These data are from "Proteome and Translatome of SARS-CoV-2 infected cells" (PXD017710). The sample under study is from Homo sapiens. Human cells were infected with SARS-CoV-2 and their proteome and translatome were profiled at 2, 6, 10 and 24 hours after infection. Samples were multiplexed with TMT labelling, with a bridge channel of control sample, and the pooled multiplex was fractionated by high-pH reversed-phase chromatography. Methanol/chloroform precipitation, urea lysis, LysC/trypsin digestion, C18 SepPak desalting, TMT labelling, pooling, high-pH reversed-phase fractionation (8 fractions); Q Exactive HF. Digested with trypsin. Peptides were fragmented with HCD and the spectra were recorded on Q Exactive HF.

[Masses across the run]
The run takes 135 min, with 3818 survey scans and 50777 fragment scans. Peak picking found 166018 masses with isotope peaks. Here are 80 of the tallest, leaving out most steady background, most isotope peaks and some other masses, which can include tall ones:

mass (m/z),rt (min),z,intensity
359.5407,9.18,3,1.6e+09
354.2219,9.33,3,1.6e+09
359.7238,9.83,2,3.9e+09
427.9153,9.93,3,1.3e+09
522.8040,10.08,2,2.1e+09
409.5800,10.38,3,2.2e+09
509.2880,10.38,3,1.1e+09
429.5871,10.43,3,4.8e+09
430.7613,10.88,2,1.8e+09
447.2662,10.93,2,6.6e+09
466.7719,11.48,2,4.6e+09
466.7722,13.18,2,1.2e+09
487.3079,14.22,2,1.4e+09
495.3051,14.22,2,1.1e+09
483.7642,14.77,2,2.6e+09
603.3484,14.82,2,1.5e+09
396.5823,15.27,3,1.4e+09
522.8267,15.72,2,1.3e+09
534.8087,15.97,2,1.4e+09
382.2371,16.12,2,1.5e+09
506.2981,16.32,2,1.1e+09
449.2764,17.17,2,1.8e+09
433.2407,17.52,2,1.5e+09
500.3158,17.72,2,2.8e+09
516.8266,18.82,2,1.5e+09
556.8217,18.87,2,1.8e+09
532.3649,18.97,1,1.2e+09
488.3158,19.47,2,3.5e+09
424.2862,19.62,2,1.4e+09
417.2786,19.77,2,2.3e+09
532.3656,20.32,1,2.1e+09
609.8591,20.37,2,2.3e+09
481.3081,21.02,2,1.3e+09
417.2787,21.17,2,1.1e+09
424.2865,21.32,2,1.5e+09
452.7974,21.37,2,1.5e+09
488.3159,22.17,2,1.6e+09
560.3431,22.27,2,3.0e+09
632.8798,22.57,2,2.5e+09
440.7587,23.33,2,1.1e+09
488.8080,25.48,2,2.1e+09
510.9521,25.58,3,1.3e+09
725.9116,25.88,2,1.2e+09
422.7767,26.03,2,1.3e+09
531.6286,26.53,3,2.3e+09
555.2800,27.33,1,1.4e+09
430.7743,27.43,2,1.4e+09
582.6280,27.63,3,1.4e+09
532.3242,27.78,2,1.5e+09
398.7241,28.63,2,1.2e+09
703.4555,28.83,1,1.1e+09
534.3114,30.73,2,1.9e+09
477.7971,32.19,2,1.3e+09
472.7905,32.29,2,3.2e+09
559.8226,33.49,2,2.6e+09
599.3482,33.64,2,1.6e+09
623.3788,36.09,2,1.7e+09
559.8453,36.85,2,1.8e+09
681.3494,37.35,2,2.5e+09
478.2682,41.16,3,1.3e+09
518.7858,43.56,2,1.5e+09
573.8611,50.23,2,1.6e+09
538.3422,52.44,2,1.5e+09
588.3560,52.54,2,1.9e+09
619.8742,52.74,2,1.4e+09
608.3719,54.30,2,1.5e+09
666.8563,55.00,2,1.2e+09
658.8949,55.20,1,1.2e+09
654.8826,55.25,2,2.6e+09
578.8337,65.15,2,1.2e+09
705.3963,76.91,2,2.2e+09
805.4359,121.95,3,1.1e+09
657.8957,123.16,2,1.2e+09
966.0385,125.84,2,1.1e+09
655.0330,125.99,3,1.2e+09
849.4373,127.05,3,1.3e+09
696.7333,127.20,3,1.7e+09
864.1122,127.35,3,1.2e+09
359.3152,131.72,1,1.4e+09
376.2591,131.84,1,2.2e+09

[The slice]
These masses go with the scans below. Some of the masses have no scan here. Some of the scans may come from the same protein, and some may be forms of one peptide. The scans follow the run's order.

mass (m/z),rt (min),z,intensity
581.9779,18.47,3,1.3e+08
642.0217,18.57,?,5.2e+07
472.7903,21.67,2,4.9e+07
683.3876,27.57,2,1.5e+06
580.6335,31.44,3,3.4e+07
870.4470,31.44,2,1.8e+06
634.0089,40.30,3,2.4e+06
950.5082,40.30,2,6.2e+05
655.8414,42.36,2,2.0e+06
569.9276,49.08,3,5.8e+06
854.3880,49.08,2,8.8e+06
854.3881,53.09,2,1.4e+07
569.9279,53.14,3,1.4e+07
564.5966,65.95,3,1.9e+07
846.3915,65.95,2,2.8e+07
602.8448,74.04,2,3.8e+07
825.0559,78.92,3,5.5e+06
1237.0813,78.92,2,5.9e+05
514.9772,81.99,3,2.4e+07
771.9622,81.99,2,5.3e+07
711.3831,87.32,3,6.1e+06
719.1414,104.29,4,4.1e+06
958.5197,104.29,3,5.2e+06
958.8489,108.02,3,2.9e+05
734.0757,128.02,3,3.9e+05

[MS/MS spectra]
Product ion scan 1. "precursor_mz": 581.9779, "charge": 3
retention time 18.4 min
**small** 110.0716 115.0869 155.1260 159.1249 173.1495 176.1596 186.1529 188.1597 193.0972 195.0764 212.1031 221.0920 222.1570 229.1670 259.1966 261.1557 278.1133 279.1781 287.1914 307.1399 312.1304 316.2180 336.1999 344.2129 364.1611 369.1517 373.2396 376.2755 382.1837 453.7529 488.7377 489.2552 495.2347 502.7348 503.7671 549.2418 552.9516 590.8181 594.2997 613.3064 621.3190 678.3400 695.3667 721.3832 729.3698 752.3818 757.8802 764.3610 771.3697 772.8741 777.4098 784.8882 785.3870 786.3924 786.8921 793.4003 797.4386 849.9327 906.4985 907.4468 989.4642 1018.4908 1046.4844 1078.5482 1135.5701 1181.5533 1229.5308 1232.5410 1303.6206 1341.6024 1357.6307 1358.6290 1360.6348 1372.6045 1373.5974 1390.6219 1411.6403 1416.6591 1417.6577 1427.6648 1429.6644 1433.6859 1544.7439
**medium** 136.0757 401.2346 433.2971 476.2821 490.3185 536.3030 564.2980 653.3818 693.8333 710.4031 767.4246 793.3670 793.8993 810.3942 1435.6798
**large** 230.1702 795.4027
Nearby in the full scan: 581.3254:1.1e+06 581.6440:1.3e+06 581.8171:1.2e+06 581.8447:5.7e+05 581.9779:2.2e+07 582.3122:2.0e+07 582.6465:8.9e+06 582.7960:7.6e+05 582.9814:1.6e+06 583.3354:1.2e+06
Ranking: unassigned

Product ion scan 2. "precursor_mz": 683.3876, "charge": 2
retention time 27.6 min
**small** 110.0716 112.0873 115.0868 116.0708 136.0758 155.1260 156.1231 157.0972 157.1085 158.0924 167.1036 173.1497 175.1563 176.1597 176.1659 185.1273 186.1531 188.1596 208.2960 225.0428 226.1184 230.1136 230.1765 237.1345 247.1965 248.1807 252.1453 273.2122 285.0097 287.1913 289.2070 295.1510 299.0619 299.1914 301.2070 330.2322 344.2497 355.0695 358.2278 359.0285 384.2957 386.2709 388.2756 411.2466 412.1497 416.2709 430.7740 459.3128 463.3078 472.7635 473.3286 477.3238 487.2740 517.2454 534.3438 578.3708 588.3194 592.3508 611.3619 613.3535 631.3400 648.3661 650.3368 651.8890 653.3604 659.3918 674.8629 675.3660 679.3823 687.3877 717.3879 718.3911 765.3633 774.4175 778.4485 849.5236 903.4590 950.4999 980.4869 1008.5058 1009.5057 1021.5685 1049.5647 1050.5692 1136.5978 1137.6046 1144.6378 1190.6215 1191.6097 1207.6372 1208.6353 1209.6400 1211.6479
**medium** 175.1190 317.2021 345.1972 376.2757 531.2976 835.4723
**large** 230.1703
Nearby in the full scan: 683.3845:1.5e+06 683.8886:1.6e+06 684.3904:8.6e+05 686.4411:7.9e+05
Ranking:
1. [TMT6plex]-SVDGVSESK[TMT6plex], 0.99
From: Mucosa-associated lymphoid tissue lymphoma translocation protein 1 (MALT1, Q9UDY8)
Fragment assignments: 230.17: tag ion, 531.30: b3, 317.20: b1, 376.28: y1, 835.47: y6, 588.32: b4, 463.31: y2, 679.38: y4, 659.39: a5, 289.21: a1, 416.27: b2, 687.39: b5, 388.28: a2, 950.50: y7, 903.46: b7, 592.35: y3, 774.42: b6, 1050.57: y8 iso1, 1049.56: y8, 778.45: y5

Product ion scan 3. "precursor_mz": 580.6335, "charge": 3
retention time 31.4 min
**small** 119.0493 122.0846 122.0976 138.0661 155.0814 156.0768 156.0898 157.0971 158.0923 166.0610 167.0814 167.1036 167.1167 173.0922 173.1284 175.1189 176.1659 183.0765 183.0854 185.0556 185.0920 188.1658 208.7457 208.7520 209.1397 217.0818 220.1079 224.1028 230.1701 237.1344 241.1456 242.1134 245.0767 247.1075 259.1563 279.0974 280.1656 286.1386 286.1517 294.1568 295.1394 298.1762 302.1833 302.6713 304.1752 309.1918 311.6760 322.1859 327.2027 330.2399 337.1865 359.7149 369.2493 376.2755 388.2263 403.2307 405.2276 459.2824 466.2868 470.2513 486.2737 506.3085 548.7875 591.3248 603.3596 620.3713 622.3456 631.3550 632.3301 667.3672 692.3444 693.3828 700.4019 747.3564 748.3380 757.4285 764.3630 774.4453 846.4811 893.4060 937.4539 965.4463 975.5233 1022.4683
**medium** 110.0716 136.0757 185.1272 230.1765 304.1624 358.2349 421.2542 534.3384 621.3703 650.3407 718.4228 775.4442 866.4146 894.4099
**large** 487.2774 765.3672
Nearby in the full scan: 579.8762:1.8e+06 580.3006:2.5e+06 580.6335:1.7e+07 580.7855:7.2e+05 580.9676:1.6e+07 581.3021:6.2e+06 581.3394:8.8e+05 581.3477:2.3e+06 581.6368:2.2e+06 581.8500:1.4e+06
Ranking:
1. [TMT6plex]-QEYDEAGPPIVHR, 0.85
From: Beta-actin-like protein 2 (ACTBL2, Q562R1)
Fragment assignments: 765.37: b4, 487.28: b2, 894.41: b5, 136.08: immonium Y, 775.44: y7, 358.23: b1, 718.42: y6, 110.07: immonium H, 650.34: b3, 866.41: a5, 245.08: internal DE, 459.28: a2, 846.48: y8, 230.17: tag ion, 330.24: a1, 155.08: internal GP, 622.35: a3, 237.13: internal VH, 359.71: y6^2, 965.45: b6, 279.10: internal YD, 1022.47: b7, 175.12: y1, 747.36: b4-H2O, 937.45: a6, 748.34: b4-NH3, 217.08: internal DE-CO, 470.25: b2-NH3, 388.23: y7^2, 975.52: y9, 632.33: b3-H2O, 209.14: internal VH-CO, 158.09: y1-NH3

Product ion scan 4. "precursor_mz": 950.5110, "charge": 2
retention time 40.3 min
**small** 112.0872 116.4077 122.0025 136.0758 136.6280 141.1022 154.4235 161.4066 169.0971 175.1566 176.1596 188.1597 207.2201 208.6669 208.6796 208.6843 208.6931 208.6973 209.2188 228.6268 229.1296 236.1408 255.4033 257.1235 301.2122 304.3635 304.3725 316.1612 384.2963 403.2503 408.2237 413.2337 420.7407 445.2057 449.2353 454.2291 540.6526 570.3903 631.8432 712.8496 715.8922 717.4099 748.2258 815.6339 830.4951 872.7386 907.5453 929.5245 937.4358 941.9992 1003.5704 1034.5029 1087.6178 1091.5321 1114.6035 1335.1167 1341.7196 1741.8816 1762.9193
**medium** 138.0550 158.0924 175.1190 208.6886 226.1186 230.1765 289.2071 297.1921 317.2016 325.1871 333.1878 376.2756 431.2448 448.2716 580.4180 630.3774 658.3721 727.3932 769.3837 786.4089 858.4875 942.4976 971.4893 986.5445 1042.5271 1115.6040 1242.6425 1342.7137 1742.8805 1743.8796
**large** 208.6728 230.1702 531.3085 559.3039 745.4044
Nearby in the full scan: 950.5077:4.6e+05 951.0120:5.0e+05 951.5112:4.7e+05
Ranking:
1. [TMT6plex]-SNQVSIAGQPAGVESAR, 0.99
From: Protein bicaudal C homolog 1 (BICC1, Q9H694)
Fragment assignments: 559.30: b3, 230.17: tag ion, 531.31: a3, 745.40: b5, 175.12: y1, 1242.64: y13, 786.41: y8, 658.37: b4, 317.20: b1, 431.24: b2, 333.19: y3, 971.49: y10, 1042.53: y11, 226.12: internal QP, 630.38: a4, 158.09: y1-NH3, 289.21: a1, 858.49: b6, 727.39: b5-H2O, 325.19: internal PAGV, 769.38: y8-NH3, 942.50: parent-NH3^2 iso1, 986.54: b8, 929.52: b7, 403.25: a2, 830.50: a6, 112.09: immonium R-NH3, 1114.60: b9, 942.00: parent-NH3^2, 316.16: y3-NH3, 454.23: internal PAGVE, 445.21: y4-NH3, 717.41: a5, 1341.72: y14, 257.12: internal AGQ, 229.13: y2-NH3, 169.10: internal PA, 413.23: b2-H2O, 141.10: internal PA-CO

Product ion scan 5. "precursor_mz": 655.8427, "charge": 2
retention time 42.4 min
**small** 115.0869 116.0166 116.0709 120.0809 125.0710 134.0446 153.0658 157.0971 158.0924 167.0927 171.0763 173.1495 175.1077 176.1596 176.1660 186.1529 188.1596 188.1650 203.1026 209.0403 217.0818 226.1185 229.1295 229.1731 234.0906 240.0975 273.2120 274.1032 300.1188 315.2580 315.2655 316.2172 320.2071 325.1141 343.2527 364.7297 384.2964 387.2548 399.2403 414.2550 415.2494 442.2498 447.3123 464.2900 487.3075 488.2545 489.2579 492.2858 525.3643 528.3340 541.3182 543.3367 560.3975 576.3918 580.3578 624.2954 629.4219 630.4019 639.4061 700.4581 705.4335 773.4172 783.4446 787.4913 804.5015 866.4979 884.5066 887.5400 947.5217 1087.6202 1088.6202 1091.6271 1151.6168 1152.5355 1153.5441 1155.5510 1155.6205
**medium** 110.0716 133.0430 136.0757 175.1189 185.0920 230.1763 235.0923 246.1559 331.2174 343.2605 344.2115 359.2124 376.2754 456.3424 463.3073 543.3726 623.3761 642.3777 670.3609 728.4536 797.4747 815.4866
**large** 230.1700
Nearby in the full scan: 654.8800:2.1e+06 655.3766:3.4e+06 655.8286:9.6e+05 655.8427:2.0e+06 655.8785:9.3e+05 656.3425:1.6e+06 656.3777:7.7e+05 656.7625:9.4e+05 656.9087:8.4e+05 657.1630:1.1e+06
Ranking:
1. [TMT6plex]-NALNMYEAR, 0.90
From: Protein bicaudal C homolog 1 (BICC1, Q9H694)
Fragment assignments: 230.17: tag ion, 642.38: b4, 175.12: y1, 246.16: y2, 136.08: immonium Y, 344.21: b1, 773.42: b5, 158.09: y1-NH3, 415.25: b2, 528.33: b3, 316.22: a1, 387.25: a2, 229.13: y2-NH3

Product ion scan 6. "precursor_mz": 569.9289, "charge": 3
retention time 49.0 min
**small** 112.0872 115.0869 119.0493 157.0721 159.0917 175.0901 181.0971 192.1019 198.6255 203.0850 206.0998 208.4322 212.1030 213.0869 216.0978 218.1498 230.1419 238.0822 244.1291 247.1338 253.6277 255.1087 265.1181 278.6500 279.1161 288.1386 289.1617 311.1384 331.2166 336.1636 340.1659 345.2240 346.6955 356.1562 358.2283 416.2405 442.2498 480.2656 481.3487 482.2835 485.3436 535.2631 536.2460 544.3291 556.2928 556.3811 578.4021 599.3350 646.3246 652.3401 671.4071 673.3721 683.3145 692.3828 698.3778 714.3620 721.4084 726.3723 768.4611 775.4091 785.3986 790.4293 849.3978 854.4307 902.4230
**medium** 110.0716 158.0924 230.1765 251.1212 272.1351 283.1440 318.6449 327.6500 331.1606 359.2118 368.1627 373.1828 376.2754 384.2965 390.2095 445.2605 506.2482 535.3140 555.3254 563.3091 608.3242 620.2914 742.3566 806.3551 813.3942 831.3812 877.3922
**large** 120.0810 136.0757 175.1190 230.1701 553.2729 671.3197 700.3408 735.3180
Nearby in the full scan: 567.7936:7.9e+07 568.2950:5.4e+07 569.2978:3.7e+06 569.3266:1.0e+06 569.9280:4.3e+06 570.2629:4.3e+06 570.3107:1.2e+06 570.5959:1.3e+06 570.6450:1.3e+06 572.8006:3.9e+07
Ranking:
1. [TMT6plex]-EM[Oxidation]NDAAMFYTNR, 0.99
From: Adenylyl cyclase-associated protein 1 (CAP1, Q01518)
Fragment assignments: 671.32: b4-CH4SO, 120.08: immonium F, 136.08: immonium Y, 735.32: b4, 700.34: y5, 553.27: y4, 175.12: y1, 230.17: tag ion, 742.36: b5-CH4SO, 806.36: b5, 359.21: b1, 813.39: b6-CH4SO, 831.38: y6, 390.21: y3, 506.25: b2, 877.39: b6, 251.12: internal MF-CO, 283.14: internal FY-CO, 158.09: y1-NH3, 272.14: y2-NH3, 620.29: b3, 373.18: y3-NH3, 902.42: y7, 331.22: a1, 279.12: internal MF, 556.29: b3-CH4SO, 112.09: immonium R-NH3, 536.25: y4-NH3, 442.25: b2-CH4SO, 216.10: internal TN, 311.14: internal FY, 289.16: y2, 849.40: a6, 175.09: internal AM-CO, 683.31: y5-NH3, 265.12: internal YT, 535.26: y4-H2O, 203.09: internal AM

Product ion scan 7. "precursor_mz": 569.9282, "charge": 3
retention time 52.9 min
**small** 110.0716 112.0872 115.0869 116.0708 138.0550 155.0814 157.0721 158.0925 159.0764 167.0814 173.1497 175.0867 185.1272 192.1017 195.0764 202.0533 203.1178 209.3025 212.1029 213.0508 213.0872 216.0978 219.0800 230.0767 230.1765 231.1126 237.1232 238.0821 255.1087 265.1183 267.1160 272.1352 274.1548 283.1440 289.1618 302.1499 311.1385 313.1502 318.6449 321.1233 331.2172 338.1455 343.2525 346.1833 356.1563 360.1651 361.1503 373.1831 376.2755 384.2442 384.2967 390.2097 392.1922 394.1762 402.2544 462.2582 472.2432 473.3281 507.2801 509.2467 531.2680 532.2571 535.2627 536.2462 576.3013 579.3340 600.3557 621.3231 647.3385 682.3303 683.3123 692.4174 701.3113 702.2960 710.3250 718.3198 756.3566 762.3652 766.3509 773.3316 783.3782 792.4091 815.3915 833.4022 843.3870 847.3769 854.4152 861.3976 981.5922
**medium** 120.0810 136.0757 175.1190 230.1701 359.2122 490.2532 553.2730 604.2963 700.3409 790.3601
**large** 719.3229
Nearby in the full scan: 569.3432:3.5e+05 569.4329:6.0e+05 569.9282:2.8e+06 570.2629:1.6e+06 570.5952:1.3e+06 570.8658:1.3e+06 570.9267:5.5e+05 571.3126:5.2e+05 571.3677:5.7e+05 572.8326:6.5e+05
Same precursor as scan 6, but 4 min later. A modification may sit on another residue here, which would move the fragments between the two sites. Shared peaks include scan 6's b1, y1, y2, y3, y4 and y5.
Ranking:
1. [TMT6plex]-EMNDAAM[Oxidation]FYTNR, 0.99
From: Adenylyl cyclase-associated protein 1 (CAP1, Q01518)
Fragment assignments: 719.32: b4, 700.34: y5, 790.36: b5, 359.21: b1, 120.08: immonium F, 553.27: y4, 604.30: b3, 136.08: immonium Y, 490.25: b2, 230.17: tag ion, 175.12: y1, 861.40: b6, 390.21: y3, 783.38: y6-CH4SO, 854.42: y7-CH4SO, 272.14: y2-NH3, 283.14: internal FY-CO, 158.09: y1-NH3, 373.18: y3-NH3, 289.16: y2, 331.22: a1, 702.30: b4-NH3, 833.40: a6, 216.10: internal TN, 536.25: y4-NH3, 576.30: a3, 112.09: immonium R-NH3, 311.14: internal FY, 762.37: a5, 462.26: a2, 237.12: internal YT-CO, 683.31: y5-NH3, 265.12: internal YT, 535.26: y4-H2O, 230.08: internal ND, 843.39: b6-H2O, 219.08: internal AM[Oxidation], 472.24: b2-H2O, 773.33: b5-NH3, 682.33: y5-H2O, 847.38: y6, 701.31: b4-H2O

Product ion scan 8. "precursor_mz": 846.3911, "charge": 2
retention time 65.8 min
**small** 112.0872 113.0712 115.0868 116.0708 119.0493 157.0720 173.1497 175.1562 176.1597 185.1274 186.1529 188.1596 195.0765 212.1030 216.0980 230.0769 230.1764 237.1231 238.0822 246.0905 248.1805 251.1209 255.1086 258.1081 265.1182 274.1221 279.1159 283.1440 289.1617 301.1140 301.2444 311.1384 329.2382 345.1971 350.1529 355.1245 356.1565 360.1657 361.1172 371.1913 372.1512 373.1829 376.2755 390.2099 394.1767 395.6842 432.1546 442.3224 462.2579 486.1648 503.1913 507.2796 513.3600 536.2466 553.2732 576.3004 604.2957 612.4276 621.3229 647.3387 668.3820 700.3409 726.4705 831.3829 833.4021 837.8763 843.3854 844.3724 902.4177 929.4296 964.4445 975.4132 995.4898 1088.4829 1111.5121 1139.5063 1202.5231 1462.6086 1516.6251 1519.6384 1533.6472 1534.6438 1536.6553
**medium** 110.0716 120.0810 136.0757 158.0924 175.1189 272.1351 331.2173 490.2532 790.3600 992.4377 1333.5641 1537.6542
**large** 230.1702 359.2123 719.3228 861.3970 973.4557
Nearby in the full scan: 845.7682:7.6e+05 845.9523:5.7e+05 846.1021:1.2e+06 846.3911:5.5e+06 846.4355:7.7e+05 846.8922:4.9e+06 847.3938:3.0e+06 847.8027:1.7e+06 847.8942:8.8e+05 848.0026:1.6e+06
Against scan 7, the neutral mass is about 16.00 Da lighter. Recurring here: that scan's b4, b5, b6, y1, y2, y3, y4 and y5. Moved by the same mass: scan 7's y6 to 831.38.
Ranking:
1. [TMT6plex]-EMNDAAMFYTNR, 0.99
From: Adenylyl cyclase-associated protein 1 (CAP1, Q01518)
Fragment assignments: 230.17: tag ion, 861.40: b6, 719.32: b4, 973.46: y8, 359.21: b1, 790.36: b5, 175.12: y1, 331.22: a1, 992.44: b7, 120.08: immonium F, 136.08: immonium Y, 272.14: y2-NH3, 158.09: y1-NH3, 1333.56: y11, 490.25: b2, 833.40: a6, 604.30: b3, 1139.51: b8, 700.34: y5, 289.16: y2, 462.26: a2, 373.18: y3-NH3, 553.27: y4, 283.14: internal FY-CO, 902.42: y7, 536.25: y4-NH3, 112.09: immonium R-NH3, 1202.52: y10, 390.21: y3, 831.38: y6, 216.10: internal TN, 1111.51: a8, 964.44: a7, 1088.48: y9, 311.14: internal FY, 258.11: internal DAA, 251.12: internal MF-CO, 279.12: internal MF, 301.11: internal NDA, 372.15: internal NDAA, 274.12: internal AAM, 230.08: internal ND, 361.12: internal MND, 844.37: b6-NH3, 576.30: a3, 843.39: b6-H2O, 265.12: internal YT, 975.41: b7-NH3, 350.15: internal AMF, 432.15: internal MNDA, 246.09: internal MN, 237.12: internal YT-CO, 837.88: parent-NH3^2

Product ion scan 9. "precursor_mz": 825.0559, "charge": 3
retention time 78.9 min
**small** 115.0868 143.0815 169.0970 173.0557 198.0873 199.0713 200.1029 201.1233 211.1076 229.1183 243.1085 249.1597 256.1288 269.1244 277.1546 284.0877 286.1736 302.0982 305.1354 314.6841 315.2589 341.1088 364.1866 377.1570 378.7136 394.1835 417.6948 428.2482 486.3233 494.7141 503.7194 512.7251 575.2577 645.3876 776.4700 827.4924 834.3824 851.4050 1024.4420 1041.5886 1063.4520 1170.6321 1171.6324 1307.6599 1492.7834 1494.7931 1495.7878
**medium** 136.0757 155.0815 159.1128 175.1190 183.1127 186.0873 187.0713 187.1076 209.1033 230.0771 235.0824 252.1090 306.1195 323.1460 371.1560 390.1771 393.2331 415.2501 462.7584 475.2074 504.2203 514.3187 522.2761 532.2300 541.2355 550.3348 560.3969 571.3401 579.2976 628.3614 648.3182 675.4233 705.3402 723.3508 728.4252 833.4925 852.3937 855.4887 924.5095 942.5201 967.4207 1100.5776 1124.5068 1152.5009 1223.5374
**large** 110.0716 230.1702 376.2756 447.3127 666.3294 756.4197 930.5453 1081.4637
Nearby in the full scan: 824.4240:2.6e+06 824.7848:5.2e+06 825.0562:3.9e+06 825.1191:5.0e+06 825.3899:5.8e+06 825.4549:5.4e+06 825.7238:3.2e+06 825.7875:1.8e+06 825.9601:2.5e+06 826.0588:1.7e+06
Ranking:
1. [TMT6plex]-YEGSGEDGGAAAQSLYIANHAY, 0.99
From: Fructose-bisphosphate aldolase C (ALDOC, P09972)
Fragment assignments: 230.17: tag ion, 1081.46: b9, 110.07: immonium H, 666.33: b4, 723.35: b5, 852.39: b6, 136.08: immonium Y, 967.42: b7, 522.28: b2, 323.15: internal ANH, 1152.50: b10, 579.30: b3, 390.18: y3, 705.34: b5-H2O, 393.23: b1, 1223.54: b11, 648.32: b4-H2O, 504.22: y4, 186.09: internal GGA, 230.08: internal DGG, 1124.51: a10, 302.10: internal GED, 284.09: internal GED-H2O, 1024.44: b8, 575.26: y5, 394.18: internal ANHA, 200.10: internal GAA, 1063.45: b9-H2O, 834.38: b6-H2O, 417.69: y7-NH3^2, 364.19: internal SLY, 851.41: y7
Further peaks fit a co-eluting peptide: [TMT6plex]-GQVGGQVSVEVDSAPGTDLAK[TMT6plex] (3+), giving 376.28: y1, 415.25: b2, 447.31: y2, 514.32: b3, 560.40: y3, 571.34: b4, 628.36: b5, 675.42: y4, 756.42: b6, 776.47: y5, 833.49: y6, 855.49: b7, 930.55: y7, 942.52: b8, 1041.59: b9, 1170.63: b10

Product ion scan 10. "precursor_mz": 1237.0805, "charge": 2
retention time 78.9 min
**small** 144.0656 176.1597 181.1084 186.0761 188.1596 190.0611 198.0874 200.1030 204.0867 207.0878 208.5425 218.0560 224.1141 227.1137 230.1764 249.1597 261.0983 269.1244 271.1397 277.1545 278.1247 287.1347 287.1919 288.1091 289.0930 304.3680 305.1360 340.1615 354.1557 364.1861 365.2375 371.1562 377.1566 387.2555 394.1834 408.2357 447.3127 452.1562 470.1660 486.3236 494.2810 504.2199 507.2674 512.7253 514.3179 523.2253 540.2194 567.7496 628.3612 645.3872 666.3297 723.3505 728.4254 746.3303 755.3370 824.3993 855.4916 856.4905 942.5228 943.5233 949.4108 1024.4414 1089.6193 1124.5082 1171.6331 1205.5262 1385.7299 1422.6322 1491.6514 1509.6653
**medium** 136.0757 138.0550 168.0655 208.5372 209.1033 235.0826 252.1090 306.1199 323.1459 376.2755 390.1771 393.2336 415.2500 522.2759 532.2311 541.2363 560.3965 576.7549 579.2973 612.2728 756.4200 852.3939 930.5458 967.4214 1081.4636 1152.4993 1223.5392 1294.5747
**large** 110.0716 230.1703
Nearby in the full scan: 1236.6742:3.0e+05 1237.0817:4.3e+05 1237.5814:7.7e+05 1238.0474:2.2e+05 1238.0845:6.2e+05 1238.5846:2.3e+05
The same neutral mass as scan 9, in a different charge state and at about the same time. The peaks in common include scan 9's b6, b7, b8, b9, b10, b11, y3 and y4.
Ranking:
1. [TMT6plex]-YEGSGEDGGAAAQSLYIANHAY, 0.99
From: Fructose-bisphosphate aldolase C (ALDOC, P09972)
Fragment assignments: 110.07: immonium H, 230.17: tag ion, 967.42: b7, 1223.54: b11, 1152.50: b10, 522.28: b2, 323.15: internal ANH, 1081.46: b9, 136.08: immonium Y, 390.18: y3, 1294.57: b12, 393.23: b1, 852.39: b6, 579.30: b3, 666.33: b4, 723.35: b5, 365.24: a1, 1124.51: a10, 269.12: internal AQS-H2O, 1422.63: b13, 394.18: internal ANHA, 494.28: a2, 1024.44: b8, 824.40: a6, 200.10: internal GAA, 1509.67: b14, 504.22: y4, 364.19: internal SLY, 949.41: b7-H2O, 287.13: internal AQS, 271.14: internal AAQ, 1205.53: b11-H2O, 1491.65: b14-H2O

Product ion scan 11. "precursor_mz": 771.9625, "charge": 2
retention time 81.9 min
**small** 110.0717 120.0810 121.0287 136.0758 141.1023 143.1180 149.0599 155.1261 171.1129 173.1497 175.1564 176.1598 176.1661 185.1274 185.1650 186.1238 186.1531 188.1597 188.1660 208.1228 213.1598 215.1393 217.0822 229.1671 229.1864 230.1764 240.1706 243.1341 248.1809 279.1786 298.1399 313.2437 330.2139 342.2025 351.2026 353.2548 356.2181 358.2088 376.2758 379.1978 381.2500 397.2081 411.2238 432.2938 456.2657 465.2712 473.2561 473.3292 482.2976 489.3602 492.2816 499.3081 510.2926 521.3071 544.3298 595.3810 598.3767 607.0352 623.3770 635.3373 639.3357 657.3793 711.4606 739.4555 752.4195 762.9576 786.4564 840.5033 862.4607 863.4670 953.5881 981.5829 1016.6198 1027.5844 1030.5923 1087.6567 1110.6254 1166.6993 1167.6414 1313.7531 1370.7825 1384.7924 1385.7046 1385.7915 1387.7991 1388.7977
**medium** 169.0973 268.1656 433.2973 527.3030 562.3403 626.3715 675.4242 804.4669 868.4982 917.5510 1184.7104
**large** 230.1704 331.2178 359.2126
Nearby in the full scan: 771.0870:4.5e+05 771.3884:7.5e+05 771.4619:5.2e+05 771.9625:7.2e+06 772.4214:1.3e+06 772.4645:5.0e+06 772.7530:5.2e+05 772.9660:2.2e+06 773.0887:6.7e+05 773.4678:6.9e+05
Ranking:
1. [TMT6plex]-EPAVLELEGK[TMT6plex], 0.99
From: Adenylyl cyclase-associated protein 1 (CAP1, Q01518)
Fragment assignments: 230.17: tag ion, 359.21: b1, 331.22: a1, 433.30: y2, 527.30: b3, 169.10: internal PA, 626.37: b4, 675.42: y4, 1184.71: y9, 917.55: y6, 268.17: internal PAV, 562.34: y3, 868.50: b6, 804.47: y5, 376.28: y1, 598.38: a4, 739.46: b5, 499.31: a3, 510.29: internal PAVLE, 456.27: b2, 141.10: internal PA-CO, 1016.62: y7, 981.58: b7, 381.25: internal PAVL, 243.13: internal LE, 786.46: y5-H2O, 1110.63: b8, 1087.66: y8, 623.38: internal PAVLEL, 840.50: a6, 544.33: y8^2, 1166.70: y9-H2O, 342.20: internal VLE, 213.16: internal VL, 215.14: internal LE-CO, 711.46: a5, 143.12: internal AV-CO, 185.17: internal VL-CO, 356.22: internal LEL, 953.59: a7, 762.96: parent-H2O^2, 1167.64: b9, 171.11: internal AV

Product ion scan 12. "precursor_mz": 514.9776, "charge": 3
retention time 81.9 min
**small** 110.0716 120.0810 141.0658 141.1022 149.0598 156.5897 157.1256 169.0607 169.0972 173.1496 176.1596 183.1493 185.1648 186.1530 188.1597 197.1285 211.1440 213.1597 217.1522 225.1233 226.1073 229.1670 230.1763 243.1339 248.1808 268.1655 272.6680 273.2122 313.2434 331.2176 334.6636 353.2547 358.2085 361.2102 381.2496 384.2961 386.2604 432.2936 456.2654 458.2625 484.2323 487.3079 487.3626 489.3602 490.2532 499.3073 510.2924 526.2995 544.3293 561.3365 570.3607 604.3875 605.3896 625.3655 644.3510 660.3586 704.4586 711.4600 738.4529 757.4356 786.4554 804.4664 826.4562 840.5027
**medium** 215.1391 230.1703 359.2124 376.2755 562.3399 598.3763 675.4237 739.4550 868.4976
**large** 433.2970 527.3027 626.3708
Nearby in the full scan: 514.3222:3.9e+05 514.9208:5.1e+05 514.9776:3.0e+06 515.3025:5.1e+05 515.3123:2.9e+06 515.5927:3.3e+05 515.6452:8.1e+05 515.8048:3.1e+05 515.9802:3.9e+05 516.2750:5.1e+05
The same neutral mass as scan 11, in a different charge state and at about the same time. The peaks in common include that scan's b5, b6, y1, y2, y3, y4, y5 and y8^2.
Ranking:
1. [TMT6plex]-EPAVLELEGK[TMT6plex], 0.99
From: Adenylyl cyclase-associated protein 1 (CAP1, Q01518)
Fragment assignments: 626.37: b4, 433.30: y2, 527.30: b3, 562.34: y3, 359.21: b1, 230.17: tag ion, 739.46: b5, 598.38: a4, 868.50: b6, 376.28: y1, 675.42: y4, 215.14: internal LE-CO, 499.31: a3, 243.13: internal LE, 331.22: a1, 544.33: y8^2, 456.27: b2, 804.47: y5, 840.50: a6, 169.10: internal PA, 268.17: internal PAV, 711.46: a5, 786.46: y5-H2O, 217.15: y2^2, 185.16: internal VL-CO, 272.67: y3-H2O^2, 141.10: internal PA-CO, 225.12: internal LE-H2O, 213.16: internal VL, 510.29: internal PAVLE, 381.25: internal PAVL

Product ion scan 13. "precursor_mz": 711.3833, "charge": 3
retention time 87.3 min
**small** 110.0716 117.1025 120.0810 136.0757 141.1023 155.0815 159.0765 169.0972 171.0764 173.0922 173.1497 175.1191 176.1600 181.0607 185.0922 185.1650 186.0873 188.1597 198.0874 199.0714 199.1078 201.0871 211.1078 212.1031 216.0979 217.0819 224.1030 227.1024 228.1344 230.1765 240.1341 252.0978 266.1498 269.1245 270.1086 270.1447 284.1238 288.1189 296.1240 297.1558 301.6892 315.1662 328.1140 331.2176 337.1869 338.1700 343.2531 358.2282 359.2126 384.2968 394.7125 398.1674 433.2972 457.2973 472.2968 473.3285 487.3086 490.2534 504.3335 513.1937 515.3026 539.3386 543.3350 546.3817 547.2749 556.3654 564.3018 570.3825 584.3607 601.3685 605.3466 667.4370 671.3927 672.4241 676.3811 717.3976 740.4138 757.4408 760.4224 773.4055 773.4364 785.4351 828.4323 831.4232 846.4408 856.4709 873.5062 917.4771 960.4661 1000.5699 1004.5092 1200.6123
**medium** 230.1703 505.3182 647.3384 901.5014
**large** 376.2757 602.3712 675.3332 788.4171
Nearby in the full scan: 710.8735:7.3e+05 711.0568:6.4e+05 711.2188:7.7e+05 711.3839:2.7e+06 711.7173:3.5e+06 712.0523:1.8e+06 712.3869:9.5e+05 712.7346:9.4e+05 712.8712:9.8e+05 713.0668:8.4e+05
Ranking:
1. [TMT6plex]-EMGQLIVQSAEDPEK[TMT6plex], 0.99
From: DENN domain-containing protein 10 (DENND10, Q8TCE6) (or a close relative)
Fragment assignments: 602.37: y3, 675.33: b4, 788.42: b5, 376.28: y1, 230.17: tag ion, 901.50: b6, 505.32: y2, 647.34: a4, 760.42: a5, 547.27: b3, 359.21: b1, 717.40: y4, 1000.57: b7, 301.69: y3^2, 490.25: b2, 198.09: internal QS-H2O, 228.13: internal VQ, 846.44: y5, 297.16: internal VQS-H2O, 159.08: internal SA, 873.51: a6, 917.48: y6, 1004.51: y7, 487.31: y2-H2O, 201.09: internal AE, 216.10: internal QS, 227.10: internal PE, 199.11: internal PE-CO, 186.09: internal GQ, 270.11: internal SAE-H2O, 828.43: y5-H2O, 584.36: y3-H2O, 288.12: internal SAE, 331.22: a1, 173.09: internal AE-CO, 315.17: internal VQS

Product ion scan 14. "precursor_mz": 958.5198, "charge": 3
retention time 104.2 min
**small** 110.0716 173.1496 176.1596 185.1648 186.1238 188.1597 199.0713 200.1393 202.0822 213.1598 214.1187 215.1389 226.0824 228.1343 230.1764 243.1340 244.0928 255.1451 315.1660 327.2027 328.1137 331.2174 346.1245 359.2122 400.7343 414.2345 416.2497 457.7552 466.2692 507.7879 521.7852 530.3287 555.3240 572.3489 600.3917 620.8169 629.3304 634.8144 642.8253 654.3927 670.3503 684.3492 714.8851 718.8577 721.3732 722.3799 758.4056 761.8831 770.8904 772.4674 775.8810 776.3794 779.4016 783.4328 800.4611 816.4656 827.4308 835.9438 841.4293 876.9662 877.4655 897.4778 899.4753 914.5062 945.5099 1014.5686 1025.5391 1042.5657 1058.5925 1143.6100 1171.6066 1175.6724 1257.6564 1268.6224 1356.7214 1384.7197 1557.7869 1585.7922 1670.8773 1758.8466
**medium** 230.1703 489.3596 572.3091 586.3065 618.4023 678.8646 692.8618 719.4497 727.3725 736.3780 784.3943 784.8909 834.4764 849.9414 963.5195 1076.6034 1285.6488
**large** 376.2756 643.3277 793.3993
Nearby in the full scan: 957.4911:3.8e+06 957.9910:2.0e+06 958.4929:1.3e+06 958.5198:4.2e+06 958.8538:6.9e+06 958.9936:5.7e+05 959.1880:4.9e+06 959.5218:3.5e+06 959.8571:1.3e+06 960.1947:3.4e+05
Ranking:
1. [TMT6plex]-WRVENQENVSNLVIEDTELK[TMT6plex], 0.99
From: Adenylyl cyclase-associated protein 1 (CAP1, Q01518)
Fragment assignments: 643.33: b8^2, 793.40: b11^2, 376.28: y1, 230.17: tag ion, 489.36: y2, 719.45: y4, 1076.60: y7, 736.38: b10^2, 692.86: b9^2, 586.31: b7^2, 963.52: y6, 784.89: b11-NH3^2, 727.37: b10-H2O^2, 834.48: y5, 784.39: b11-H2O^2, 849.94: b12^2, 618.40: y3, 1285.65: b8, 1175.67: y8, 634.81: b8-NH3^2, 202.08: internal SN, 945.51: y6-H2O, 1171.61: b7, 521.79: b6^2, 315.17: internal SNL, 1356.72: a9, 800.46: b4, 185.16: internal LV-CO, 783.43: b4-NH3, 1143.61: a7, 1585.79: b11, 914.51: b5, 654.39: b3-NH3, 841.43: b12-NH3^2, 600.39: y3-H2O, 1268.62: b8-NH3, 200.14: internal NL-CO, 213.16: internal LV, 400.73: b4^2, 572.35: b2, 1014.57: a6, 555.32: b2-NH3, 243.13: internal IE, 228.13: internal NL, 215.14: internal IE-CO, 457.76: b5^2, 816.47: y5-H2O, 897.48: b5-NH3, 1257.66: a8, 1058.59: y7-H2O, 1042.57: b6, 328.11: internal EDT-H2O, 899.48: b13^2, 186.12: internal NV-CO, 684.35: b9-NH3^2, 214.12: internal NV, 226.08: internal EN-H2O, 1557.79: a11, 416.25: b1, 414.23: internal VSNL, 1025.54: b6-NH3, 244.09: internal EN, 1384.72: b9, 772.47: a4, 346.12: internal EDT, 327.20: internal NLV

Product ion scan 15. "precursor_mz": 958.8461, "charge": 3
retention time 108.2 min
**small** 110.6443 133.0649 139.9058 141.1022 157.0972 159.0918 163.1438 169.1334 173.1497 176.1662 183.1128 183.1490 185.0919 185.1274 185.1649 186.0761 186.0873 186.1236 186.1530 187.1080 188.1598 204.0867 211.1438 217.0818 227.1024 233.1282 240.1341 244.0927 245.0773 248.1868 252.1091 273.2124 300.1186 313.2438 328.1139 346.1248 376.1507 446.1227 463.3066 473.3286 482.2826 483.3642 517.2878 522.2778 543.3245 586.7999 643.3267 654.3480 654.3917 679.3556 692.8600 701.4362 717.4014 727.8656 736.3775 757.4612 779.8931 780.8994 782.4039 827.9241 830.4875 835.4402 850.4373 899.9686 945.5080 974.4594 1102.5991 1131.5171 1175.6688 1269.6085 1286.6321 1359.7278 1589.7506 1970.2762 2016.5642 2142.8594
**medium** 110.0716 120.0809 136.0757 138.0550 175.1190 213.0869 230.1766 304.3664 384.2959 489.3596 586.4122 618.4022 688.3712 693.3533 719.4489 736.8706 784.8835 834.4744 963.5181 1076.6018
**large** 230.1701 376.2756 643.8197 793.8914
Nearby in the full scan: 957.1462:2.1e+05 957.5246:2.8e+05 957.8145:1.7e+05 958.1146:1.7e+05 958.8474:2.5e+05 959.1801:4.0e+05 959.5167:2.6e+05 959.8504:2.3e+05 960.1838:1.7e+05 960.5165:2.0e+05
Against scan 14, this peptide measures about 0.98 Da heavier. Recurring here: that scan's y1, y2, y3, y4, y5, y6, y7 and y8. Shifted by that mass, divided by the ion's charge: scan 14's b6^2 to 522.28, b7^2 to 586.80, b8 to 1286.63, b8^2 to 643.82, b9^2 to 693.35.
Ranking:
1. [TMT6plex]-WRVEN[Deamidated]QENVSNLVIEDTELK[TMT6plex], 0.55
2. [TMT6plex]-WRVENQ[Deamidated]ENVSNLVIEDTELK[TMT6plex], 0.40
Same sequence; the site is what is uncertain.
From: Adenylyl cyclase-associated protein 1 (CAP1, Q01518)
Fragment assignments for the leading candidate: 230.17: tag ion, 376.28: y1, 793.89: b11^2, 643.82: b8^2, 489.36: y2, 719.45: y4, 1076.60: y7, 693.35: b9^2, 963.52: y6, 784.88: b11-H2O^2, 618.40: y3, 736.87: b10^2, 834.47: y5, 727.87: b10-H2O^2, 654.39: b3-NH3, 346.12: internal EDT, 159.09: immonium W, 522.28: b6^2, 850.44: b12^2, 1286.63: b8, 328.11: internal EDT-H2O, 1175.67: y8, 586.80: b7^2, 701.44: y4-H2O, 1269.61: b8-NH3, 899.97: b13^2, 945.51: y6-H2O

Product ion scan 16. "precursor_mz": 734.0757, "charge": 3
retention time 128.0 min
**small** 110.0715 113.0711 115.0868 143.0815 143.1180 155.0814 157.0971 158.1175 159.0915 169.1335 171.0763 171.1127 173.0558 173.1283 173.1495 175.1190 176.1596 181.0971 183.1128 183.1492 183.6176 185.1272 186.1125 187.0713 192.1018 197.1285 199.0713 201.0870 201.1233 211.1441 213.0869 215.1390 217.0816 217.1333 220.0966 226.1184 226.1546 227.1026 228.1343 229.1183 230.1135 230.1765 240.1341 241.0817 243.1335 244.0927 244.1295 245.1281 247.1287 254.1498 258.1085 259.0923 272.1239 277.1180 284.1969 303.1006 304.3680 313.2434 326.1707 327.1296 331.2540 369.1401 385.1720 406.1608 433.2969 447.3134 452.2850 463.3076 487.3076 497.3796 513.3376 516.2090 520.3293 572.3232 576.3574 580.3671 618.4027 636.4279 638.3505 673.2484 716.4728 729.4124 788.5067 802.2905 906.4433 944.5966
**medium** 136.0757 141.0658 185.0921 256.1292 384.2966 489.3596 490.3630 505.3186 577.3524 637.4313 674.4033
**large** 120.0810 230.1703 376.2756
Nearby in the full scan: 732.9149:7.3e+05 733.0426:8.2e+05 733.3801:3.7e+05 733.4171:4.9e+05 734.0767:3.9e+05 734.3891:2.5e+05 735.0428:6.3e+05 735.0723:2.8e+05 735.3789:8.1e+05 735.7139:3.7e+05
Ranking:
1. [Acetyl]-AAAEVADTQLMLGVGLIEK[TMT6plex], 0.90
From: DENN domain-containing protein 10 (DENND10, Q8TCE6)
Fragment assignments: 376.28: y1, 230.17: tag ion, 185.09: b2, 505.32: y2, 256.13: b3, 385.17: b4, 618.40: y3, 788.51: y5, 157.10: a2, 228.13: a3, 272.12: internal AAE, 944.60: y7, 284.20: internal GLI, 487.31: y2-H2O

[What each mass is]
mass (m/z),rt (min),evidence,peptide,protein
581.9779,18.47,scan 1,not assigned,-
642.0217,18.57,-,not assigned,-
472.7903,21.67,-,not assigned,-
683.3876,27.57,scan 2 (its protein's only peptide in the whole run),[TMT6plex]-SVDGVSESK[TMT6plex],MALT1 (rests on one peptide)
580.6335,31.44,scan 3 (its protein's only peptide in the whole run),[TMT6plex]-QEYDEAGPPIVHR,ACTBL2 (rests on one peptide)
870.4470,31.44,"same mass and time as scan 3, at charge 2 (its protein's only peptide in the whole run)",[TMT6plex]-QEYDEAGPPIVHR,ACTBL2 (rests on one peptide)
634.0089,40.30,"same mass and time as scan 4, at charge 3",[TMT6plex]-SNQVSIAGQPAGVESAR,BICC1
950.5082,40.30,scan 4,[TMT6plex]-SNQVSIAGQPAGVESAR,BICC1
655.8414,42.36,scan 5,[TMT6plex]-NALNMYEAR,BICC1
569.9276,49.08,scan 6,[TMT6plex]-EM[Oxidation]NDAAMFYTNR,CAP1
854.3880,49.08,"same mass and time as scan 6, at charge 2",[TMT6plex]-EM[Oxidation]NDAAMFYTNR,CAP1
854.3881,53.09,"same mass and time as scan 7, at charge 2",[TMT6plex]-EMNDAAM[Oxidation]FYTNR,CAP1
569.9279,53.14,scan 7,[TMT6plex]-EMNDAAM[Oxidation]FYTNR,CAP1
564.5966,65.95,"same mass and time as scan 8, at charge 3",[TMT6plex]-EMNDAAMFYTNR,CAP1
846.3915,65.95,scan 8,[TMT6plex]-EMNDAAMFYTNR,CAP1
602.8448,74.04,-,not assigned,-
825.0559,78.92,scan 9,[TMT6plex]-YEGSGEDGGAAAQSLYIANHAY,ALDOC
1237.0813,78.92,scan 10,[TMT6plex]-YEGSGEDGGAAAQSLYIANHAY,ALDOC
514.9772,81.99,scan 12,[TMT6plex]-EPAVLELEGK[TMT6plex],CAP1
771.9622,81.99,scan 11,[TMT6plex]-EPAVLELEGK[TMT6plex],CAP1
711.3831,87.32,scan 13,[TMT6plex]-EMGQLIVQSAEDPEK[TMT6plex],DENND10 (or a close relative)
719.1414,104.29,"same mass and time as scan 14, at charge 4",[TMT6plex]-WRVENQENVSNLVIEDTELK[TMT6plex],CAP1
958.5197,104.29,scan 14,[TMT6plex]-WRVENQENVSNLVIEDTELK[TMT6plex],CAP1
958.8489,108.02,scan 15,[TMT6plex]-WRVEN[Deamidated]QENVSNLVIEDTELK[TMT6plex] (site uncertain),CAP1
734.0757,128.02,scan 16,[Acetyl]-AAAEVADTQLMLGVGLIEK[TMT6plex],DENND10

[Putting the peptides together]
- Scans 4 and 5: 2 peptides of Protein bicaudal C homolog 1 (BICC1, Q9H694). These scans cover residues 180-196 and 403-411 of its 974 residues.
- Scans 6, 7, 8, 11, 12, 14 and 15: 3 peptides of Adenylyl cyclase-associated protein 1 (CAP1, Q01518). These scans cover residues 156-167, 318-327 and 329-348 of its 475 residues.
- Scans 13 and 16: 2 peptides of DENN domain-containing protein 10 (DENND10, Q8TCE6). These scans cover residues 2-20 and 278-292 of its 357 residues. 1 of the peptides could also come from a close relative.